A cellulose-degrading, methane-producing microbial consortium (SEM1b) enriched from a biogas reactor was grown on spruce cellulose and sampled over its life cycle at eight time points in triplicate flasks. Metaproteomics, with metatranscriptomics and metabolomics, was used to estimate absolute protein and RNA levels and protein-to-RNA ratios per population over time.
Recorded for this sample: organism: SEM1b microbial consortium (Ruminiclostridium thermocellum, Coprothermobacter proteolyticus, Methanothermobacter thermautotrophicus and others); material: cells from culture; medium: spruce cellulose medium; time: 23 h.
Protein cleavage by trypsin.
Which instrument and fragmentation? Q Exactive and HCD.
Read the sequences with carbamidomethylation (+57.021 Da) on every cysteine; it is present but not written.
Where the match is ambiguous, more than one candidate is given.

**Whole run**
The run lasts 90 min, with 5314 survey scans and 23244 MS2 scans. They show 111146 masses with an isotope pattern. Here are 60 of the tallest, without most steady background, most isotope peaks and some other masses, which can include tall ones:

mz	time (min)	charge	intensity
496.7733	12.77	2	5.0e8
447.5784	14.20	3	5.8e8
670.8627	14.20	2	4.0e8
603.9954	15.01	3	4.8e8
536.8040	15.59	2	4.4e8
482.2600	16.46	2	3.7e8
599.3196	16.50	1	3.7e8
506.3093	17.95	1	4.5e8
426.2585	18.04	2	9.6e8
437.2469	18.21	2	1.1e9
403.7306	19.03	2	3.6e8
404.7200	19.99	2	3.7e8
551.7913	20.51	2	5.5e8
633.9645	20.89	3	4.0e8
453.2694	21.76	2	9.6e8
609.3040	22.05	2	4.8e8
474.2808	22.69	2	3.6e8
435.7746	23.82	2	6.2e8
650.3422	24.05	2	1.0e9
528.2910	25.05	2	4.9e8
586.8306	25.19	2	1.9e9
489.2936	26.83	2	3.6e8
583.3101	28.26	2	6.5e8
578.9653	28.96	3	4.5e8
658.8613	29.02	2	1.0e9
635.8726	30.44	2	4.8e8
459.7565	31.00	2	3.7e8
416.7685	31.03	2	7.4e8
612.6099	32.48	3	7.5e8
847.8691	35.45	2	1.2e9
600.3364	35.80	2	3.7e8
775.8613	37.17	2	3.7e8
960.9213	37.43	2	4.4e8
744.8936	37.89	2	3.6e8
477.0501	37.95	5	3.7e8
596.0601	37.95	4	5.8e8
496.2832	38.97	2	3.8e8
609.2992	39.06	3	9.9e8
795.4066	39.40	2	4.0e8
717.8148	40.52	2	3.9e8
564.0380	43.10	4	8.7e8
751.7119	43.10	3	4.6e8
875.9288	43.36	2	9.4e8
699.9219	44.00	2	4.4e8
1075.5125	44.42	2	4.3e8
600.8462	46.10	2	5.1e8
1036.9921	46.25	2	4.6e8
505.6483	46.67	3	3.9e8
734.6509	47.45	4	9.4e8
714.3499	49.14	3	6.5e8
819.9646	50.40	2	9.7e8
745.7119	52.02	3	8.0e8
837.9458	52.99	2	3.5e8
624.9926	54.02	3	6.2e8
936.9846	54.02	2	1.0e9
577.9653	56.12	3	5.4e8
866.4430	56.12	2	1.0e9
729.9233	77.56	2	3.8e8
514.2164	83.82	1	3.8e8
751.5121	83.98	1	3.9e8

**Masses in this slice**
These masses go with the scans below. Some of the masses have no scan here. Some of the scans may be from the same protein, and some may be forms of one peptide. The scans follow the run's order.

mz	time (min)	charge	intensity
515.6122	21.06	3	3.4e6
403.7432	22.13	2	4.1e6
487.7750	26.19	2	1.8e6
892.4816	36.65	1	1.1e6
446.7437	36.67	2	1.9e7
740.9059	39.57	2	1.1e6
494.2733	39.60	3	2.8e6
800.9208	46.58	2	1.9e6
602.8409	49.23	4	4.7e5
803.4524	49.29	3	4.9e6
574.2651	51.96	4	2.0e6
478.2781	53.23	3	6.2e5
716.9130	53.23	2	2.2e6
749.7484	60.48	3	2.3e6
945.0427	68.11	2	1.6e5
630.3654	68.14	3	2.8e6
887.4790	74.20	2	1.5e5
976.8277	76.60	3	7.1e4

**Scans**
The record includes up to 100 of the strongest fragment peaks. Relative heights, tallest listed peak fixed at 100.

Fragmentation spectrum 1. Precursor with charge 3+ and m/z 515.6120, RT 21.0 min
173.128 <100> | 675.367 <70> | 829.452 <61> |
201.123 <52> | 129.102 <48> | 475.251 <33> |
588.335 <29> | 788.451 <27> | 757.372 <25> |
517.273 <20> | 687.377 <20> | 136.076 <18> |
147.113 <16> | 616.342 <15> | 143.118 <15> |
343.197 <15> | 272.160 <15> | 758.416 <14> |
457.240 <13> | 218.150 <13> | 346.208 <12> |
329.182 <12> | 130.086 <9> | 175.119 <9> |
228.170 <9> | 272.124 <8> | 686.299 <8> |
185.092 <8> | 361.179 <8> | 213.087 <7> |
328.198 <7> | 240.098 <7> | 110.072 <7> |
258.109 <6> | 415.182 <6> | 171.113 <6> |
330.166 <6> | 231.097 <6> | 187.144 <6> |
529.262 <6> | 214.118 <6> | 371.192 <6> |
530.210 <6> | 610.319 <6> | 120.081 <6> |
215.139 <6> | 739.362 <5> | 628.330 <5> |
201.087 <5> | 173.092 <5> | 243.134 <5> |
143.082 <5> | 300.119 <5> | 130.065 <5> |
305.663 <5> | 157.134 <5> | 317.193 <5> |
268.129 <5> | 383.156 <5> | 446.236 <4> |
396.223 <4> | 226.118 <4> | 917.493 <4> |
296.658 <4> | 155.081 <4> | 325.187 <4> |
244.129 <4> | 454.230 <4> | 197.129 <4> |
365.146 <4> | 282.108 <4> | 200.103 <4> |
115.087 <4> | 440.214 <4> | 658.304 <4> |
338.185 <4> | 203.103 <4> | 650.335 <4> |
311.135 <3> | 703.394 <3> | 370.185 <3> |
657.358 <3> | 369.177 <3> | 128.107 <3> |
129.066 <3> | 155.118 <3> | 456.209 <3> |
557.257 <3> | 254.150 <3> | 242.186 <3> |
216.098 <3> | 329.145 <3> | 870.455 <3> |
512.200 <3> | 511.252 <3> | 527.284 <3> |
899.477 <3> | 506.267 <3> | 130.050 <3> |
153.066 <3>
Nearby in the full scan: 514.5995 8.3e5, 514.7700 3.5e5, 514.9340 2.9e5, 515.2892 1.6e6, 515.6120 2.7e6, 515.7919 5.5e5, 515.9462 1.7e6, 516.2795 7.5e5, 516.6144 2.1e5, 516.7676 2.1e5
Candidate: VKDP(ox)ATELSLEQAK, probability 0.75
Source protein: Transcription termination/antitermination protein NusA (nusA, L7VMW8, Thermoclostridium stercorarium), if the peptide is right
Interpreted peaks: y1-H2O at 129.102 | y1-NH3 at 130.086 | y1 at 147.113 | y2-NH3 at 201.123 | y2 at 218.150 | b2 at 228.170 | internal-DP(ox)A at 300.119 | b6-H2O^2 at 305.663 | internal-EQA-H2O at 311.135 | b3-H2O at 325.187 | y3-H2O at 328.198 | internal-EQA at 329.145 | y3-NH3 at 329.182 | internal-ELS at 330.166 | y6^2 at 338.185 | b3 at 343.197 | y3 at 346.208 | b7-H2O^2 at 370.185 | internal-LEQ at 371.192 | internal-P(ox)ATE at 415.182 | y4-H2O at 457.240 | y4 at 475.251 | b5 at 527.284 | y5 at 588.335 | b6-H2O at 610.319 | b6 at 628.330 | y6-H2O at 657.358 | y6 at 675.367 | b7-H2O at 739.362 | b7 at 757.372 | y7 at 788.451 | b8 at 870.455 | y8-H2O at 899.477 | y8 at 917.493

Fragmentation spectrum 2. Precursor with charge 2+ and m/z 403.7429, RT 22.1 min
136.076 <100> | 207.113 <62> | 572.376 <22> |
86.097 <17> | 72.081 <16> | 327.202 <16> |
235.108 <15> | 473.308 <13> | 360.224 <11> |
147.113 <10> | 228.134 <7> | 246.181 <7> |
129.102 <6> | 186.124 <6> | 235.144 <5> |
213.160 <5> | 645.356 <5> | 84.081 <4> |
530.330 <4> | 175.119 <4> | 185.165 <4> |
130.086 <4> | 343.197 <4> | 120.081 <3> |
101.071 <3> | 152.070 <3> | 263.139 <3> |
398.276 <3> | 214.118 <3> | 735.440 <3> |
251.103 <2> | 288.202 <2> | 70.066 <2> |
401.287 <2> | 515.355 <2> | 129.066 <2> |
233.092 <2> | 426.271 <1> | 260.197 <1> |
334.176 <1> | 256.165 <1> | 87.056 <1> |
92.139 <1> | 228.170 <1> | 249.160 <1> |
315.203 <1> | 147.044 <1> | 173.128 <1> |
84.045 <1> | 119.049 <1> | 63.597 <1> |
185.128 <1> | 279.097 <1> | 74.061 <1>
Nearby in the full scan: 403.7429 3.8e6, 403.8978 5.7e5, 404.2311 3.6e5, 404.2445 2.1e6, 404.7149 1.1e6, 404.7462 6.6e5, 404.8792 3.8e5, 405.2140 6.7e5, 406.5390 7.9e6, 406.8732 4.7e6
Candidate: AYVLNVK, probability 0.95
Source protein: Transcription termination/antitermination protein NusA (nusA, L7VMW8, Thermoclostridium stercorarium)
Interpreted peaks: imm(V) at 72.081 | imm(K-NH3) at 84.081 | imm(L/I) at 86.097 | imm(N) at 87.056 | y1-H2O at 129.102 | y1-NH3 at 130.086 | imm(Y) at 136.076 | y1 at 147.113 | internal-VL-CO at 185.165 | internal-NV-CO at 186.124 | a2 at 207.113 | internal-VL at 213.160 | internal-NV at 214.118 | internal-LN at 228.134 | y2-H2O at 228.170 | b2 at 235.108 | internal-YV-CO at 235.144 | y2 at 246.181 | internal-YV at 263.139 | internal-VLN at 327.202 | b3 at 334.176 | y3-NH3 at 343.197 | y3 at 360.224 | internal-VLNV at 426.271 | y4 at 473.308 | y5 at 572.376 | y6 at 735.440

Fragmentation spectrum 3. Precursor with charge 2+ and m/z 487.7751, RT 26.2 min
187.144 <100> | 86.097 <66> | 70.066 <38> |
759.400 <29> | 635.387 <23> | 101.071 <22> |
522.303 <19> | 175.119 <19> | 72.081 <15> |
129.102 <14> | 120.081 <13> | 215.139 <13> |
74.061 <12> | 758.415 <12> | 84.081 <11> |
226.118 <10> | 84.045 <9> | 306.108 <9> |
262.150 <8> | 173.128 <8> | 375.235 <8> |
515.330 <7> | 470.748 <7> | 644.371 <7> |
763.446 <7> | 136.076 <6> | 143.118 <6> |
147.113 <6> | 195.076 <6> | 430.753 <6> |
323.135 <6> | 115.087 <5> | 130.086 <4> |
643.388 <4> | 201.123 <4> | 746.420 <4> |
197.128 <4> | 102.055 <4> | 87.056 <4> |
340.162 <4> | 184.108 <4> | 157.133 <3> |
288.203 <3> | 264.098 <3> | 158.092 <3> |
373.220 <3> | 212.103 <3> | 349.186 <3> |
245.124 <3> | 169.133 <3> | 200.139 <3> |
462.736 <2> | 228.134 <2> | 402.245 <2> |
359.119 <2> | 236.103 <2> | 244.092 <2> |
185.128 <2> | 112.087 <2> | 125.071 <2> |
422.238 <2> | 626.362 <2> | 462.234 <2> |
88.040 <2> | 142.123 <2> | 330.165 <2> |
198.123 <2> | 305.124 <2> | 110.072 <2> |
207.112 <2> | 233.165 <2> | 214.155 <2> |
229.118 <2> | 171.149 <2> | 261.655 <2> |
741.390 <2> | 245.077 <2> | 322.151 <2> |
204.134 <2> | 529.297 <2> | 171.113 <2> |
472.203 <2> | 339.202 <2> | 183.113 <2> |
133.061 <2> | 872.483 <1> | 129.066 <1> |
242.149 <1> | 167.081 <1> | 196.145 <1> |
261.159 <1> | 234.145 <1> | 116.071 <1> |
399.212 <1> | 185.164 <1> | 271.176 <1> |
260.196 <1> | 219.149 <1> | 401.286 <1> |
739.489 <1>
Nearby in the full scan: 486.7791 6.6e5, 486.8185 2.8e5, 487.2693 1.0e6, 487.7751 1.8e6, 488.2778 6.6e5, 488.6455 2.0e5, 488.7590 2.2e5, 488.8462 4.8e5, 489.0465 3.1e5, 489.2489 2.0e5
Candidate: NPQIFISR, probability 0.99
Source protein: Transcription termination/antitermination protein NusA (nusA, L7VMW8, Thermoclostridium stercorarium)
Interpreted peaks: imm(P) at 70.066 | imm(Q-NH3) at 84.045 | imm(L/I) at 86.097 | a1 at 87.056 | imm(Q) at 101.071 | imm(R-NH3) at 112.087 | imm(F) at 120.081 | y1-NH3 at 158.092 | y1 at 175.119 | a2 at 184.108 | b2-NH3 at 195.076 | b2 at 212.103 | y2-NH3 at 245.124 | y4^2 at 261.655 | y2 at 262.150 | b3-H2O at 322.151 | b3-NH3 at 323.135 | internal-PQI at 339.202 | b3 at 340.162 | y6-H2O^2 at 373.220 | y3 at 375.235 | y7-NH3^2 at 422.238 | y7^2 at 430.753 | y4 at 522.303 | y5 at 635.387 | y6-NH3 at 746.420 | y6 at 763.446

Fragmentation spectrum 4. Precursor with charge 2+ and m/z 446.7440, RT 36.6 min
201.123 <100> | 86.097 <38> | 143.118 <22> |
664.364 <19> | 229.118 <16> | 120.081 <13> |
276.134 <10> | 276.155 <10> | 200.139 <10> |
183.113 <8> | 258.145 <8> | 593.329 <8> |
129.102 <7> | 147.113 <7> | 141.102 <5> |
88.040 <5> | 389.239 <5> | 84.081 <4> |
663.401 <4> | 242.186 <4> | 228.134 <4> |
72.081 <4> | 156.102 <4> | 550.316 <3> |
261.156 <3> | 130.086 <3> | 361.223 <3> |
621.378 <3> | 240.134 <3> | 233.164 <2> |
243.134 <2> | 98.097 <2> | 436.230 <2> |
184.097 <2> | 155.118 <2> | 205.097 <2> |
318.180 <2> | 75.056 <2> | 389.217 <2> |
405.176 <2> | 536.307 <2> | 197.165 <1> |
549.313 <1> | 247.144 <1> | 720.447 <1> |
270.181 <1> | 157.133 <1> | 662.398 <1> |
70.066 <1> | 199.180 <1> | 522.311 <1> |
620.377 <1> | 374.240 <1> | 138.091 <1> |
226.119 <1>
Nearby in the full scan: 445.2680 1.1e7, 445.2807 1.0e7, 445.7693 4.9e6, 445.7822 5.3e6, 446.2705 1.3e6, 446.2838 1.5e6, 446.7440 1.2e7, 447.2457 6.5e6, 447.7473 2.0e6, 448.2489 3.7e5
Candidate: DLQFIEK, probability 0.85
Source protein: Uncharacterized protein (SAMN05660923_01532, A0A1H2XUU0, Tepidimicrobium xylanilyticum)
Interpreted peaks: imm(K-NH3) at 84.081 | imm(L/I) at 86.097 | a1 at 88.040 | imm(F) at 120.081 | y1-H2O at 129.102 | y1-NH3 at 130.086 | y1 at 147.113 | a2 at 201.123 | b2 at 229.118 | internal-IE at 243.134 | y2-H2O at 258.145 | internal-QF at 276.134 | y2 at 276.155 | internal-LQF at 389.217 | y3 at 389.239 | y4 at 536.307 | y5 at 664.364

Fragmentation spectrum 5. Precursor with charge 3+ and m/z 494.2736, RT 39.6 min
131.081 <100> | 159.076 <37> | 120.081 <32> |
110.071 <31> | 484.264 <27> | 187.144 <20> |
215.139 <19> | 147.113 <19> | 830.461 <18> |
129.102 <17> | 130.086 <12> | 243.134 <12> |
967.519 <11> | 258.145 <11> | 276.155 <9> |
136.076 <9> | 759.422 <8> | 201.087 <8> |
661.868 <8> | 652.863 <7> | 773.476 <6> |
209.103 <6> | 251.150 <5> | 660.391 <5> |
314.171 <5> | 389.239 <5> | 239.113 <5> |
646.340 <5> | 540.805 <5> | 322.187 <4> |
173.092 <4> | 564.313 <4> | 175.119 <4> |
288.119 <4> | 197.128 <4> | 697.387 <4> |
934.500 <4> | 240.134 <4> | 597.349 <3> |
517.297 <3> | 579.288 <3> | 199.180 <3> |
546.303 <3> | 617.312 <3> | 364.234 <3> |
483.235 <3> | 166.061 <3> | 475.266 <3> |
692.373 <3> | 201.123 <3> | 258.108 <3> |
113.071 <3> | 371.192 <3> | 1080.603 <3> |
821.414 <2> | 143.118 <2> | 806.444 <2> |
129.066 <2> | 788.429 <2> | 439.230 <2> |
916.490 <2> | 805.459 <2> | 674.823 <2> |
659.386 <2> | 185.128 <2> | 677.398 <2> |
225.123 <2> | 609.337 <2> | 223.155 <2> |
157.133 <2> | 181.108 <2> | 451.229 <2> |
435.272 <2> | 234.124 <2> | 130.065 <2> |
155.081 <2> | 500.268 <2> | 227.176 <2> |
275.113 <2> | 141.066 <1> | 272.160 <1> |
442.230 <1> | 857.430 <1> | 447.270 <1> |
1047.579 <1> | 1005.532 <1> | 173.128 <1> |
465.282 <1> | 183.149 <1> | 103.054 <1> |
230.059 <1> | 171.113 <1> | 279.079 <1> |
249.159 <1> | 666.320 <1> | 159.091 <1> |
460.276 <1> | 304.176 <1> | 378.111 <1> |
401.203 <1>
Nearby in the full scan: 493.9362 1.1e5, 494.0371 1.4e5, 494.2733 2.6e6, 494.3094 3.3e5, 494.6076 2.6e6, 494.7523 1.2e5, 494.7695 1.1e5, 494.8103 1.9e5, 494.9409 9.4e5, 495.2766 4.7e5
Candidate: SAELIHALEQIEK, probability 0.99
Source protein: Transcription termination/antitermination protein NusA (nusA, L7VMW8, Thermoclostridium stercorarium)
Interpreted peaks: imm(H) at 110.071 | y1-H2O at 129.102 | y1-NH3 at 130.086 | a2 at 131.081 | b2-H2O at 141.066 | y1 at 147.113 | internal-AL-CO at 157.133 | b2 at 159.076 | internal-AE-CO at 173.092 | internal-HA-CO at 181.108 | internal-AL at 185.128 | internal-LI-CO at 199.180 | internal-AE at 201.087 | internal-HA at 209.103 | internal-EL-CO at 215.139 | internal-IH-CO at 223.155 | internal-EL-H2O at 225.123 | internal-LI at 227.176 | internal-EL at 243.134 | internal-IH at 251.150 | internal-EQ at 258.108 | y2-H2O at 258.145 | y2 at 276.155 | b3 at 288.119 | internal-AEL at 314.171 | internal-IHA at 322.187 | internal-LIH at 364.234 | internal-LEQ at 371.192 | y3 at 389.239 | b4 at 401.203 | internal-LIHA at 435.272 | internal-ALEQ at 442.230 | internal-HALE at 451.229 | y8^2 at 484.264 | y4-NH3 at 500.268 | y4 at 517.297 | y9^2 at 540.805 | y10^2 at 597.349 | y5 at 646.340 | y11-H2O^2 at 652.863 | y11^2 at 661.868 | y12^2 at 697.387 | y6 at 759.422 | y7 at 830.461 | y8 at 967.519 | y9 at 1080.603

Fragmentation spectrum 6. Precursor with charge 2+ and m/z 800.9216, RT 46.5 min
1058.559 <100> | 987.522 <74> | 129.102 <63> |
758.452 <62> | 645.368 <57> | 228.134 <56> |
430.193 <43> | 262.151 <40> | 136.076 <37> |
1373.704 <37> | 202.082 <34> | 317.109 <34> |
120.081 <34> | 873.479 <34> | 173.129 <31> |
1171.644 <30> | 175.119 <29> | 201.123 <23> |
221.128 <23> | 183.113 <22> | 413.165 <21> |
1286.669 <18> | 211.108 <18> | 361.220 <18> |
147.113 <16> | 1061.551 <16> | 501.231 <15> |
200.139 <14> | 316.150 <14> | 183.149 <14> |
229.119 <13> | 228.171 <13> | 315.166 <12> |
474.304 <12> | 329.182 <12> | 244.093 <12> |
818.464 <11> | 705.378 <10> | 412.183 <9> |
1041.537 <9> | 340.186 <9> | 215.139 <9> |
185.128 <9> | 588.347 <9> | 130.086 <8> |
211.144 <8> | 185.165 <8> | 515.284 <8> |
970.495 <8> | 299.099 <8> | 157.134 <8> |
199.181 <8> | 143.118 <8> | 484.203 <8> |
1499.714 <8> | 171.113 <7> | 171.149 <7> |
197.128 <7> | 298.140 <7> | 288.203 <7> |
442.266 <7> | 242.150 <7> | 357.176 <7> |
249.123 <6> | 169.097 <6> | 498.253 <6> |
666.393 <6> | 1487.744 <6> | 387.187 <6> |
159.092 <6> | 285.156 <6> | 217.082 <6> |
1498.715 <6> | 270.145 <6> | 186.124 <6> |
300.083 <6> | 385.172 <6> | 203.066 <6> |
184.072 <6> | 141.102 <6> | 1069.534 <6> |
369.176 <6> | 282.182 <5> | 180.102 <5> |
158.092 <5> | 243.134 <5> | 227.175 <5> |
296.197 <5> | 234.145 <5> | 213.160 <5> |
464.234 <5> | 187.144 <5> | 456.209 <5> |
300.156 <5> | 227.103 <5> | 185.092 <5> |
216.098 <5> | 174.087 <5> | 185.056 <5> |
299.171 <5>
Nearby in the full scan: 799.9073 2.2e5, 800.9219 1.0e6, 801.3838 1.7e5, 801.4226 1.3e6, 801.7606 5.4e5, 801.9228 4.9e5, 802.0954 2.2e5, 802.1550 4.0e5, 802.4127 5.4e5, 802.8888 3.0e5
Candidate: INSDLANDLGNLVSR, probability 0.95
Source protein: Methionine--tRNA ligase (metG, A3DH74, Acetivibrio thermocellus)
Interpreted peaks: internal-LG-CO at 143.118 | internal-LA-CO at 157.134 | y1-NH3 at 158.092 | internal-LG at 171.113 | internal-NS-CO at 174.087 | y1 at 175.119 | internal-NS-H2O at 184.072 | internal-SD-H2O at 185.056 | internal-LA at 185.128 | internal-LV-CO at 185.165 | a2 at 200.139 | internal-DL-CO at 201.123 | internal-NS at 202.082 | internal-SD at 203.066 | b2-NH3 at 211.108 | internal-LV at 213.160 | b2 at 228.134 | internal-DL at 229.119 | y2 at 262.151 | internal-LGN at 285.156 | b3-NH3 at 298.140 | internal-NSD-H2O at 299.099 | internal-LAN at 299.171 | internal-DLA at 300.156 | b3 at 315.166 | internal-SDL at 316.150 | internal-NSD at 317.109 | y3 at 361.220 | internal-SDLA at 387.187 | b4-H2O at 412.183 | b4-NH3 at 413.165 | b4 at 430.193 | y4 at 474.304 | y5 at 588.347 | y6 at 645.368 | y7 at 758.452 | y8 at 873.479 | y9-NH3 at 970.495 | y9 at 987.522 | y10-NH3 at 1041.537 | y10 at 1058.559 | y11 at 1171.644 | y12 at 1286.669 | y13 at 1373.704 | y14 at 1487.744

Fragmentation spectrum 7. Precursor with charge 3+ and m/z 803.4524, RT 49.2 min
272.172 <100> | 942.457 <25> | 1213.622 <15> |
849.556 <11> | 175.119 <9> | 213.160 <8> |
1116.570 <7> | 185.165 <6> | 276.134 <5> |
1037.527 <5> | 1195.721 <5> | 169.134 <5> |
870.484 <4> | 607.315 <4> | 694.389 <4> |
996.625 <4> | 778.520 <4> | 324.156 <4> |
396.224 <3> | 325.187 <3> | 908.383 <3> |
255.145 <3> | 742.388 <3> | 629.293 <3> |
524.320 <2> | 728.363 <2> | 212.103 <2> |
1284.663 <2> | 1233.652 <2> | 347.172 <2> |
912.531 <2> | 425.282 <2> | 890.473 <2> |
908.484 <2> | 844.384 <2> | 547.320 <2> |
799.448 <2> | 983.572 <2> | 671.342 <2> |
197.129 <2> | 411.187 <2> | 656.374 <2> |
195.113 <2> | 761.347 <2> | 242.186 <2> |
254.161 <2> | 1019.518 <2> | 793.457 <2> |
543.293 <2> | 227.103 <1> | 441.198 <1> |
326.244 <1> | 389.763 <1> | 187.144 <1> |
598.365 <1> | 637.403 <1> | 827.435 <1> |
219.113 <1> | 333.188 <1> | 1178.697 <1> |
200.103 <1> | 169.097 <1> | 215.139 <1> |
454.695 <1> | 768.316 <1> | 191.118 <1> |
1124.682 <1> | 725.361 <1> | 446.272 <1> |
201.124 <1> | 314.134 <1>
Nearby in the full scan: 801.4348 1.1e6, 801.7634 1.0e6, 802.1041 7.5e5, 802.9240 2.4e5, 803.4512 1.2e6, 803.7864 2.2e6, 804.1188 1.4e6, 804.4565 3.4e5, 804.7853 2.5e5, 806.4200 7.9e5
Candidate: VLIKPNLAFQAPPESFAVVDPR, probability 0.99
Source protein: DUF362 domain-containing protein (Anamo_0102, I4BU17, Acetomicrobium mobile)
Interpreted peaks: internal-AP at 169.097 | y1 at 175.119 | a2 at 185.165 | internal-AF-CO at 191.118 | internal-PP at 195.113 | internal-QA at 200.103 | internal-PN at 212.103 | b2 at 213.160 | internal-AF at 219.113 | internal-PE at 227.103 | internal-IK at 242.186 | y2-H2O at 254.161 | y2-NH3 at 255.145 | y2 at 272.172 | internal-FQ at 276.134 | internal-PES at 314.134 | internal-PPE at 324.156 | internal-PNL at 325.187 | b3 at 326.244 | internal-AFQ at 347.172 | b7^2 at 389.763 | internal-PNLA at 396.224 | internal-PPES at 411.187 | b8^2 at 425.282 | internal-PNLAF at 543.293 | b11^2 at 598.365 | y11^2 at 607.315 | internal-PPESFA at 629.293 | y6 at 656.374 | b7 at 778.520 | b8 at 849.556 | y8 at 890.473 | b9 at 996.625 | y9 at 1019.518 | y10 at 1116.570 | b10 at 1124.682 | b11-NH3 at 1178.697 | b11 at 1195.721 | y11 at 1213.622 | y12 at 1284.663

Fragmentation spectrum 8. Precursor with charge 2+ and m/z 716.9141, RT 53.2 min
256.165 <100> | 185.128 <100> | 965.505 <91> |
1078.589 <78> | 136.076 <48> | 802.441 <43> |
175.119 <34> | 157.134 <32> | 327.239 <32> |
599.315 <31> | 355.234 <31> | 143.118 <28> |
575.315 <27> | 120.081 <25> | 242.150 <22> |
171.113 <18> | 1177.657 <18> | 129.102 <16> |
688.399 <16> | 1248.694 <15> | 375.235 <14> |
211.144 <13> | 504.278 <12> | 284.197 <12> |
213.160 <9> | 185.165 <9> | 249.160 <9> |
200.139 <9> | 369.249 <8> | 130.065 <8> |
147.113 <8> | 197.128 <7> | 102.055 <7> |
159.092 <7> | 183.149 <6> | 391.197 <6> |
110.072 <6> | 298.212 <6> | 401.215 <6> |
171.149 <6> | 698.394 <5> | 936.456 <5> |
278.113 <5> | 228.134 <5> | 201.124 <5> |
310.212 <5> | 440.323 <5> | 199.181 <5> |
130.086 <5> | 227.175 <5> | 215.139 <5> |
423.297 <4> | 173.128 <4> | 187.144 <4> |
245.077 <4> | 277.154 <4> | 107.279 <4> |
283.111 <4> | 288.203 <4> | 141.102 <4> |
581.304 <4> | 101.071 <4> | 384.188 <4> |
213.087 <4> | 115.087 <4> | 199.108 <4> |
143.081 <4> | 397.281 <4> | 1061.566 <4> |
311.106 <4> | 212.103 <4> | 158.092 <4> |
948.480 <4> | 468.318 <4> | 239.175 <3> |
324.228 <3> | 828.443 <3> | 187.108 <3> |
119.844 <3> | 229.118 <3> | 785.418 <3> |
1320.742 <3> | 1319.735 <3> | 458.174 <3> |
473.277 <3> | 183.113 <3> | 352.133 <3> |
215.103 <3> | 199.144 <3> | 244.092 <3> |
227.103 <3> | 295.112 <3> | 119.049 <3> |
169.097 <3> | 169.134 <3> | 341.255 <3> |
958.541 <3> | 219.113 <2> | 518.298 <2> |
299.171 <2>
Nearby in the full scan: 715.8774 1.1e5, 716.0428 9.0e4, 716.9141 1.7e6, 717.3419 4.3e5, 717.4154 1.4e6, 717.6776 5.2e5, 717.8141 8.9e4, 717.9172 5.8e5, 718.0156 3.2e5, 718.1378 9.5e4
Candidate: LAAVLYNLAESIR, probability 0.99
Source protein: Methionine--tRNA ligase (metG, A3DH74, Acetivibrio thermocellus)
Interpreted peaks: imm(E) at 102.055 | internal-AA-CO at 115.087 | imm(Y) at 136.076 | internal-AA at 143.081 | internal-AV-CO at 143.118 | a2 at 157.134 | y1-NH3 at 158.092 | internal-AV at 171.113 | internal-SI-CO at 173.128 | y1 at 175.119 | internal-SI-H2O at 183.113 | b2 at 185.128 | internal-VL-CO at 185.165 | internal-NL-CO at 200.139 | internal-SI at 201.124 | internal-VL at 213.160 | internal-NL at 228.134 | internal-AAV at 242.150 | internal-LY-CO at 249.160 | b3 at 256.165 | internal-LY at 277.154 | internal-YN at 278.113 | internal-AVL at 284.197 | y2 at 288.203 | internal-NLA at 299.171 | a4 at 327.239 | b4 at 355.234 | y3 at 375.235 | internal-LYN at 391.197 | a5 at 440.323 | b5 at 468.318 | y4 at 504.278 | y5 at 575.315 | y6 at 688.399 | y7-NH3 at 785.418 | y7 at 802.441 | y8-NH3 at 948.480 | y8 at 965.505 | y9-NH3 at 1061.566 | y9 at 1078.589 | y10 at 1177.657 | y11 at 1248.694 | y12 at 1319.735 | y12+i at 1320.742

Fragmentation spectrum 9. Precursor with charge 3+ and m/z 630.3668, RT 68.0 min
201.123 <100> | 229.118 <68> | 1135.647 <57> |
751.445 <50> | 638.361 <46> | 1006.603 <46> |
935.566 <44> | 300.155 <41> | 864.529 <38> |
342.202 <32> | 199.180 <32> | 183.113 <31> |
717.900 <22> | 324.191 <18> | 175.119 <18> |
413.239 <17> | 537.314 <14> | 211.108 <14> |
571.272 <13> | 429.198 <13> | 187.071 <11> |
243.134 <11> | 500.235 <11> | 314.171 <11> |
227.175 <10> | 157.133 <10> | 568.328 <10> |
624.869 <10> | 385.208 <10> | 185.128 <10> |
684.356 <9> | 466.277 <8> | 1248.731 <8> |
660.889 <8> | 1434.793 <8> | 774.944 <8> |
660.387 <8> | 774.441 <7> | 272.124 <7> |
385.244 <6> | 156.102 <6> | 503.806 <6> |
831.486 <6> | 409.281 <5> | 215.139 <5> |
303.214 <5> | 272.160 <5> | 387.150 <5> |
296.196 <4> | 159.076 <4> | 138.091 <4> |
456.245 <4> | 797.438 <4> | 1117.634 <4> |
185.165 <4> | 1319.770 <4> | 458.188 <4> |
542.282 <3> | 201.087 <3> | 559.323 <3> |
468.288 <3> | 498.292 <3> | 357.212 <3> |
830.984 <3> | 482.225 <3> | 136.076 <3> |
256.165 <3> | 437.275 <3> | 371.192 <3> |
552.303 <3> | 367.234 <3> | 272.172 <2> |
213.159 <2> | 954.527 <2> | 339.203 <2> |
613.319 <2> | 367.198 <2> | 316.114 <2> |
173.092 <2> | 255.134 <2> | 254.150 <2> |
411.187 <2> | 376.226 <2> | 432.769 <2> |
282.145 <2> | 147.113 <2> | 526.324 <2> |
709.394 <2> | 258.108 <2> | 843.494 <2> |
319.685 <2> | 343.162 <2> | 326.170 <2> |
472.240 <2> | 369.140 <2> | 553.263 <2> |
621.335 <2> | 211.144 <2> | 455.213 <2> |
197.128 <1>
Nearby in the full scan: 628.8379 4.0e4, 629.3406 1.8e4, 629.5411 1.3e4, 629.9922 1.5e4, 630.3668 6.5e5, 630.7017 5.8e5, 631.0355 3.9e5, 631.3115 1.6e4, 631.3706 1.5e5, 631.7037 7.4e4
Candidate: EVLIDAIEAALITAYKR, probability 0.99
Source protein: Transcription termination/antitermination protein NusA (nusA, L7VMW8, Thermoclostridium stercorarium)
Interpreted peaks: imm(Y) at 136.076 | internal-AI-CO at 157.133 | internal-DA-CO at 159.076 | internal-TA at 173.092 | y1 at 175.119 | internal-AI at 185.128 | internal-VL-CO at 185.165 | internal-DA at 187.071 | internal-IT-H2O at 197.128 | internal-LI-CO at 199.180 | internal-EA at 201.087 | a2 at 201.123 | b2-H2O at 211.108 | internal-VL at 213.159 | internal-IT at 215.139 | internal-LI at 227.175 | b2 at 229.118 | internal-IE at 243.134 | internal-AAL at 256.165 | internal-EAA at 272.124 | internal-IDA at 300.155 | y2 at 303.214 | internal-AIE at 314.171 | y5^2 at 319.685 | b3-H2O at 324.191 | b3 at 342.202 | y6^2 at 376.226 | internal-AIEA at 385.208 | internal-LIDA at 413.239 | internal-DAIE at 429.198 | y7^2 at 432.769 | b4-H2O at 437.275 | y3 at 466.277 | y8^2 at 468.288 | y9^2 at 503.806 | y4 at 537.314 | b5-H2O at 552.303 | y10-H2O^2 at 559.323 | y10^2 at 568.328 | y5-NH3 at 621.335 | y11^2 at 624.869 | y5 at 638.361 | y12^2 at 660.387 | y12^2+i at 660.889 | y13-NH3^2 at 709.394 | y13^2 at 717.900 | y6 at 751.445 | y14^2 at 774.441 | y14^2+i at 774.944 | y15^2 at 830.984 | y15^2+i at 831.486 | y7 at 864.529 | y8 at 935.566 | y9 at 1006.603 | y10-H2O at 1117.634 | y10 at 1135.647 | y11 at 1248.731 | y12 at 1319.770 | y13 at 1434.793

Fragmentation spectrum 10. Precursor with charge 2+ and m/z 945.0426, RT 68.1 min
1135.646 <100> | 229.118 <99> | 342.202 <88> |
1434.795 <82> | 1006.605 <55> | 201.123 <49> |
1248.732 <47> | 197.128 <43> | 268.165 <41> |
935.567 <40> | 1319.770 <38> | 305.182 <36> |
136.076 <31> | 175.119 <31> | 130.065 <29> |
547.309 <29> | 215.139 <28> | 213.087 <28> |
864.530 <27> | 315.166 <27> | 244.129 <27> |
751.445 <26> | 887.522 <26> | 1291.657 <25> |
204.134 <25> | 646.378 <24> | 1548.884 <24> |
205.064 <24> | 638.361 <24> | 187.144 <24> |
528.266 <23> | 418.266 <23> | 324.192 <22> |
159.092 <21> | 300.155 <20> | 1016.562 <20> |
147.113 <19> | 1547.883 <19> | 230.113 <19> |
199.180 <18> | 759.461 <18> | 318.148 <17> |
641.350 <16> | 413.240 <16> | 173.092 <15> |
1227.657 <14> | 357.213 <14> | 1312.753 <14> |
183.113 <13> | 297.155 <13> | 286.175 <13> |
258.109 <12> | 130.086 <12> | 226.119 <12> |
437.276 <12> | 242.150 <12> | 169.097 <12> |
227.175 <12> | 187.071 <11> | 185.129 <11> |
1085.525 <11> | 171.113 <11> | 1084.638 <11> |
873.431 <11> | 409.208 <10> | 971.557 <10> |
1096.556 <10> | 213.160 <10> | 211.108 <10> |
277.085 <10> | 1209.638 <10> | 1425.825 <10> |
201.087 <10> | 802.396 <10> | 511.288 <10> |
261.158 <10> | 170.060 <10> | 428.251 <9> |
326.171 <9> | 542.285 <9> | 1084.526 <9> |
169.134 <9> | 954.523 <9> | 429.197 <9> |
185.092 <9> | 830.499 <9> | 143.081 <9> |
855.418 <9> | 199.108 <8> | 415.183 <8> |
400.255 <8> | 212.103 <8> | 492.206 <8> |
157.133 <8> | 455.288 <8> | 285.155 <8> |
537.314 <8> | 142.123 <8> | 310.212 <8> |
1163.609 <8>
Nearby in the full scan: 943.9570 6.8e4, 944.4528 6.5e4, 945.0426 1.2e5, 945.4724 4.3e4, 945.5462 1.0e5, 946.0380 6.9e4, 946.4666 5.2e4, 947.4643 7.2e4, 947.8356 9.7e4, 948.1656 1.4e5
Same neutral mass as scan 9, at another charge and at about the same time. Recurring here: scan 9's y6, y7, y8, y9, y10, y11, y12 and y13.
Candidate: EVLIDAIEAALITAYKR, probability 0.99
Source protein: Transcription termination/antitermination protein NusA (nusA, L7VMW8, Thermoclostridium stercorarium)
Interpreted peaks: imm(Y) at 136.076 | internal-AA at 143.081 | internal-AI-CO at 157.133 | internal-TA at 173.092 | y1 at 175.119 | internal-AI at 185.129 | internal-DA at 187.071 | internal-IT-CO at 187.144 | internal-IT-H2O at 197.128 | internal-LI-CO at 199.180 | internal-EA at 201.087 | a2 at 201.123 | b2-H2O at 211.108 | internal-VL at 213.160 | internal-IT at 215.139 | internal-LI at 227.175 | b2 at 229.118 | internal-ITA-H2O at 268.165 | internal-ITA at 286.175 | internal-IDA at 300.155 | b3-H2O at 324.192 | b3 at 342.202 | internal-LIDA at 413.240 | internal-DAIE at 429.197 | b4-H2O at 437.276 | b4 at 455.288 | y4 at 537.314 | y5 at 638.361 | b6 at 641.350 | y6 at 751.445 | y7 at 864.530 | y8 at 935.567 | y9 at 1006.605 | y10 at 1135.646 | y11 at 1248.732 | y12 at 1319.770 | y13 at 1434.795 | y14 at 1547.883 | y14+i at 1548.884
Likely also present: GM(ox)LFLDLIQEGNLGLIK (2+), giving y1 at 147.113 | b2 at 205.064 | b3 at 318.148 | y9 at 971.557 | y10 at 1084.638 | y12 at 1312.753 | y13 at 1425.825

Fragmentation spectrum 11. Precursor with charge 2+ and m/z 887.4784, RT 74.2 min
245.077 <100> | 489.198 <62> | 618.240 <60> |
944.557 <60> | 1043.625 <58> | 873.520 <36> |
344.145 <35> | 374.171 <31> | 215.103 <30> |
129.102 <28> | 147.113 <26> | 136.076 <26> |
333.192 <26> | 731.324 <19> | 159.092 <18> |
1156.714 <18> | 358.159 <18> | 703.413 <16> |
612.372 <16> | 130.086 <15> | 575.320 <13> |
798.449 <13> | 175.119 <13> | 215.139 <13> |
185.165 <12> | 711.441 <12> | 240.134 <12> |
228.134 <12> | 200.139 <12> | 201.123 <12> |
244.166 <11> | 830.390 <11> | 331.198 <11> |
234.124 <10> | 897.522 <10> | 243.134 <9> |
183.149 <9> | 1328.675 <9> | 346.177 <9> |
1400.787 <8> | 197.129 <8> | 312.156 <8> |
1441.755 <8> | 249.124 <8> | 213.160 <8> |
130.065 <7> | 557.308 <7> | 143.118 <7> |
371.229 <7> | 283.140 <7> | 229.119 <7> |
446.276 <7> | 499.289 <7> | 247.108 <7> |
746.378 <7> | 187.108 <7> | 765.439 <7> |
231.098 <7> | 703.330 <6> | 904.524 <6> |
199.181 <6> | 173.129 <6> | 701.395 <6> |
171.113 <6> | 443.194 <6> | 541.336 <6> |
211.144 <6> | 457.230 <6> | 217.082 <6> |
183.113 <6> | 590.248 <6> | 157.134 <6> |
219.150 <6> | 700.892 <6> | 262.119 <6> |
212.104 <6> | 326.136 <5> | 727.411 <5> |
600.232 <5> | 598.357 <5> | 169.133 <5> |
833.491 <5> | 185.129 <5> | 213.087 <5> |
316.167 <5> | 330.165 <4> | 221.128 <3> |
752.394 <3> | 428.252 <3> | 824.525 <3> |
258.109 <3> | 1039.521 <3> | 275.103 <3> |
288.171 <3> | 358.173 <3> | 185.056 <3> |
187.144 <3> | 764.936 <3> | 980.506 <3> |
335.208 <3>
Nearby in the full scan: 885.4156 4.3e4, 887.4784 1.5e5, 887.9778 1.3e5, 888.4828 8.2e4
Candidate: (pyro)-QYVDEIVAGIKELWK, probability 0.99
Source protein: Methionine--tRNA ligase (metG, A3DH74, Acetivibrio thermocellus)
Interpreted peaks: y1-H2O at 129.102 | y1-NH3 at 130.086 | imm(Y) at 136.076 | internal-VA-CO at 143.118 | y1 at 147.113 | imm(W) at 159.092 | internal-VA at 171.113 | internal-IV-CO at 185.165 | internal-VD-CO at 187.108 | internal-IV at 213.160 | internal-VD at 215.103 | internal-EI-CO at 215.139 | internal-DE-CO at 217.082 | internal-VAG at 228.134 | internal-EI at 243.134 | internal-DE at 245.077 | a2 at 247.108 | b2 at 275.103 | y2-NH3 at 316.167 | internal-VDE-H2O at 326.136 | y2 at 333.192 | internal-VDE at 344.145 | a3 at 346.177 | internal-DEI at 358.159 | internal-IKE at 371.229 | b3 at 374.171 | internal-GIKE at 428.252 | y3 at 446.276 | internal-VDEI at 457.230 | b4 at 489.198 | y4-H2O at 557.308 | y4 at 575.320 | a5 at 590.248 | b5-H2O at 600.232 | b5 at 618.240 | y12^2 at 700.892 | y12^2+i at 701.395 | a6 at 703.330 | y5 at 703.413 | b6 at 731.324 | b7 at 830.390 | y7 at 873.520 | y8 at 944.557 | y9 at 1043.625 | y10 at 1156.714 | b12 at 1328.675 | y12 at 1400.787 | b13 at 1441.755

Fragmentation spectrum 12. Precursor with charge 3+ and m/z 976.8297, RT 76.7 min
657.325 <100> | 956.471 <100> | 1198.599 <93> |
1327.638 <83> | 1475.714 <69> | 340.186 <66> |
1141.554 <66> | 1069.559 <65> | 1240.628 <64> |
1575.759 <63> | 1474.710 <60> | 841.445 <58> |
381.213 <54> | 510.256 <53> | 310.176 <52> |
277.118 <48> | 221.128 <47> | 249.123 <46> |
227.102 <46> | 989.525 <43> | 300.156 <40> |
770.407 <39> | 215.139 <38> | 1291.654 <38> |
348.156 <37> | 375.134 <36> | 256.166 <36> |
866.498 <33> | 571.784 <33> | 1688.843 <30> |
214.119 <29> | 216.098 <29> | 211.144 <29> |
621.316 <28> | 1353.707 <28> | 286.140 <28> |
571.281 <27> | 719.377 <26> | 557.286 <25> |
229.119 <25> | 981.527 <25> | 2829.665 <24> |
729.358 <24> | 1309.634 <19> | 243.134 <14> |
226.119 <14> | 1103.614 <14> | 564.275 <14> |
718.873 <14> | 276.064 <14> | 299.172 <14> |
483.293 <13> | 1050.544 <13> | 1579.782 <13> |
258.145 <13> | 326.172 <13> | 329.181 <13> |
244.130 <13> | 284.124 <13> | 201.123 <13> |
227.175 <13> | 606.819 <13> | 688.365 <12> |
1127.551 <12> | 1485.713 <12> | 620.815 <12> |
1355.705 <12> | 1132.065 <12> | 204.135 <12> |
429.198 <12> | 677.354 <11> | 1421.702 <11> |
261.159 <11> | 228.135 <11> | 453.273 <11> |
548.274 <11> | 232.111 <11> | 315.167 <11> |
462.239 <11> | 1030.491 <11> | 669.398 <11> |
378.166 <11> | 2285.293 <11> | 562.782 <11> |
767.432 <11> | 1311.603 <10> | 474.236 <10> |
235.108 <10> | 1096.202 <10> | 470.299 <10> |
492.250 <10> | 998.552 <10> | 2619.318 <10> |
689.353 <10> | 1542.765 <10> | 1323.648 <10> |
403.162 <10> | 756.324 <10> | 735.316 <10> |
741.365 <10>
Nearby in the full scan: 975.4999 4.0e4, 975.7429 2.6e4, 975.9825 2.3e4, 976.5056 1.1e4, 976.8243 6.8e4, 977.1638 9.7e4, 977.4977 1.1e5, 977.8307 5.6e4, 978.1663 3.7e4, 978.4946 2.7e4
Candidate: INSDLANDLGNLVSRTVAM(ox)IDKYFGGK picked at isotope +1, probability 0.25 / INSDLANDLGN(deam)LVSRTVAM(ox)IDKYFGGK, probability 0.10 / INSDLAN(deam)DLGNLVSRTVAM(ox)IDKYFGGK, probability 0.05 / IN(deam)SDLANDLGNLVSRTVAM(ox)IDKYFGGK, probability 0.05
A deamidated peptide is hard to tell from a heavier isotope of the unmodified one.
Source protein: Methionine--tRNA ligase (metG, A3DH74, Acetivibrio thermocellus), if the peptide is right
Interpreted peaks for the first candidate: y2 at 204.135 | b2 at 228.135 | y3-NH3 at 244.130 | y3 at 261.159 | b3 at 315.167 | y10-H2O^2 at 564.275 | y5 at 571.281 | b9 at 956.471 | b11 at 1127.551 | b12 at 1240.628 | b25-H2O^2 at 1353.707

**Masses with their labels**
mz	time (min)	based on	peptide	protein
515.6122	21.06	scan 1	VKDP(ox)ATELSLEQAK (uncertain)	nusA, if the peptide is right
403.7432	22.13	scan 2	AYVLNVK	nusA
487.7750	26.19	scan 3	NPQIFISR	nusA
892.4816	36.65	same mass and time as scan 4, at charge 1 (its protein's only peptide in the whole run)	DLQFIEK	Uncharacterized protein (A0A1H2XUU0) (rests on one peptide)
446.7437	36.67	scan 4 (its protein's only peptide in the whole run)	DLQFIEK	Uncharacterized protein (A0A1H2XUU0) (rests on one peptide)
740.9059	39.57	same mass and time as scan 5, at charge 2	SAELIHALEQIEK	nusA
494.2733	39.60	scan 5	SAELIHALEQIEK	nusA
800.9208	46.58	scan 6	INSDLANDLGNLVSR	metG
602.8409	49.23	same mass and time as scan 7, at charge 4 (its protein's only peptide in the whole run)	VLIKPNLAFQAPPESFAVVDPR	DUF362 domain-containing protein (I4BU17) (rests on one peptide)
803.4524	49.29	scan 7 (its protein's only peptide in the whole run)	VLIKPNLAFQAPPESFAVVDPR	DUF362 domain-containing protein (I4BU17) (rests on one peptide)
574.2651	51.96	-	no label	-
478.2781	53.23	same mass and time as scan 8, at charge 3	LAAVLYNLAESIR	metG
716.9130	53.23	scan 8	LAAVLYNLAESIR	metG
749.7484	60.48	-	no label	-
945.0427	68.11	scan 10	EVLIDAIEAALITAYKR	nusA
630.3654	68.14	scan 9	EVLIDAIEAALITAYKR	nusA
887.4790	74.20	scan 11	(pyro)-QYVDEIVAGIKELWK	metG
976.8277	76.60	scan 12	INSDLANDLGNLVSRTVAM(ox)IDKYFGGK picked at isotope +1 (only a guess)	metG, if the peptide is right

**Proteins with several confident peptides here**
- Scans 2, 3, 5, 9 and 10: 4 peptides of Transcription termination/antitermination protein NusA (nusA, L7VMW8, Thermoclostridium stercorarium). These scans cover residues 2-14, 21-37, 180-186 and 191-198 of its 377 residues. Scan 1 may belong here too.
- Scans 6, 8 and 11: 3 peptides of Methionine--tRNA ligase (metG, A3DH74, Acetivibrio thermocellus). These scans cover residues 70-84, 346-360 and 442-454 of its 654 residues. Scan 12 may belong here too.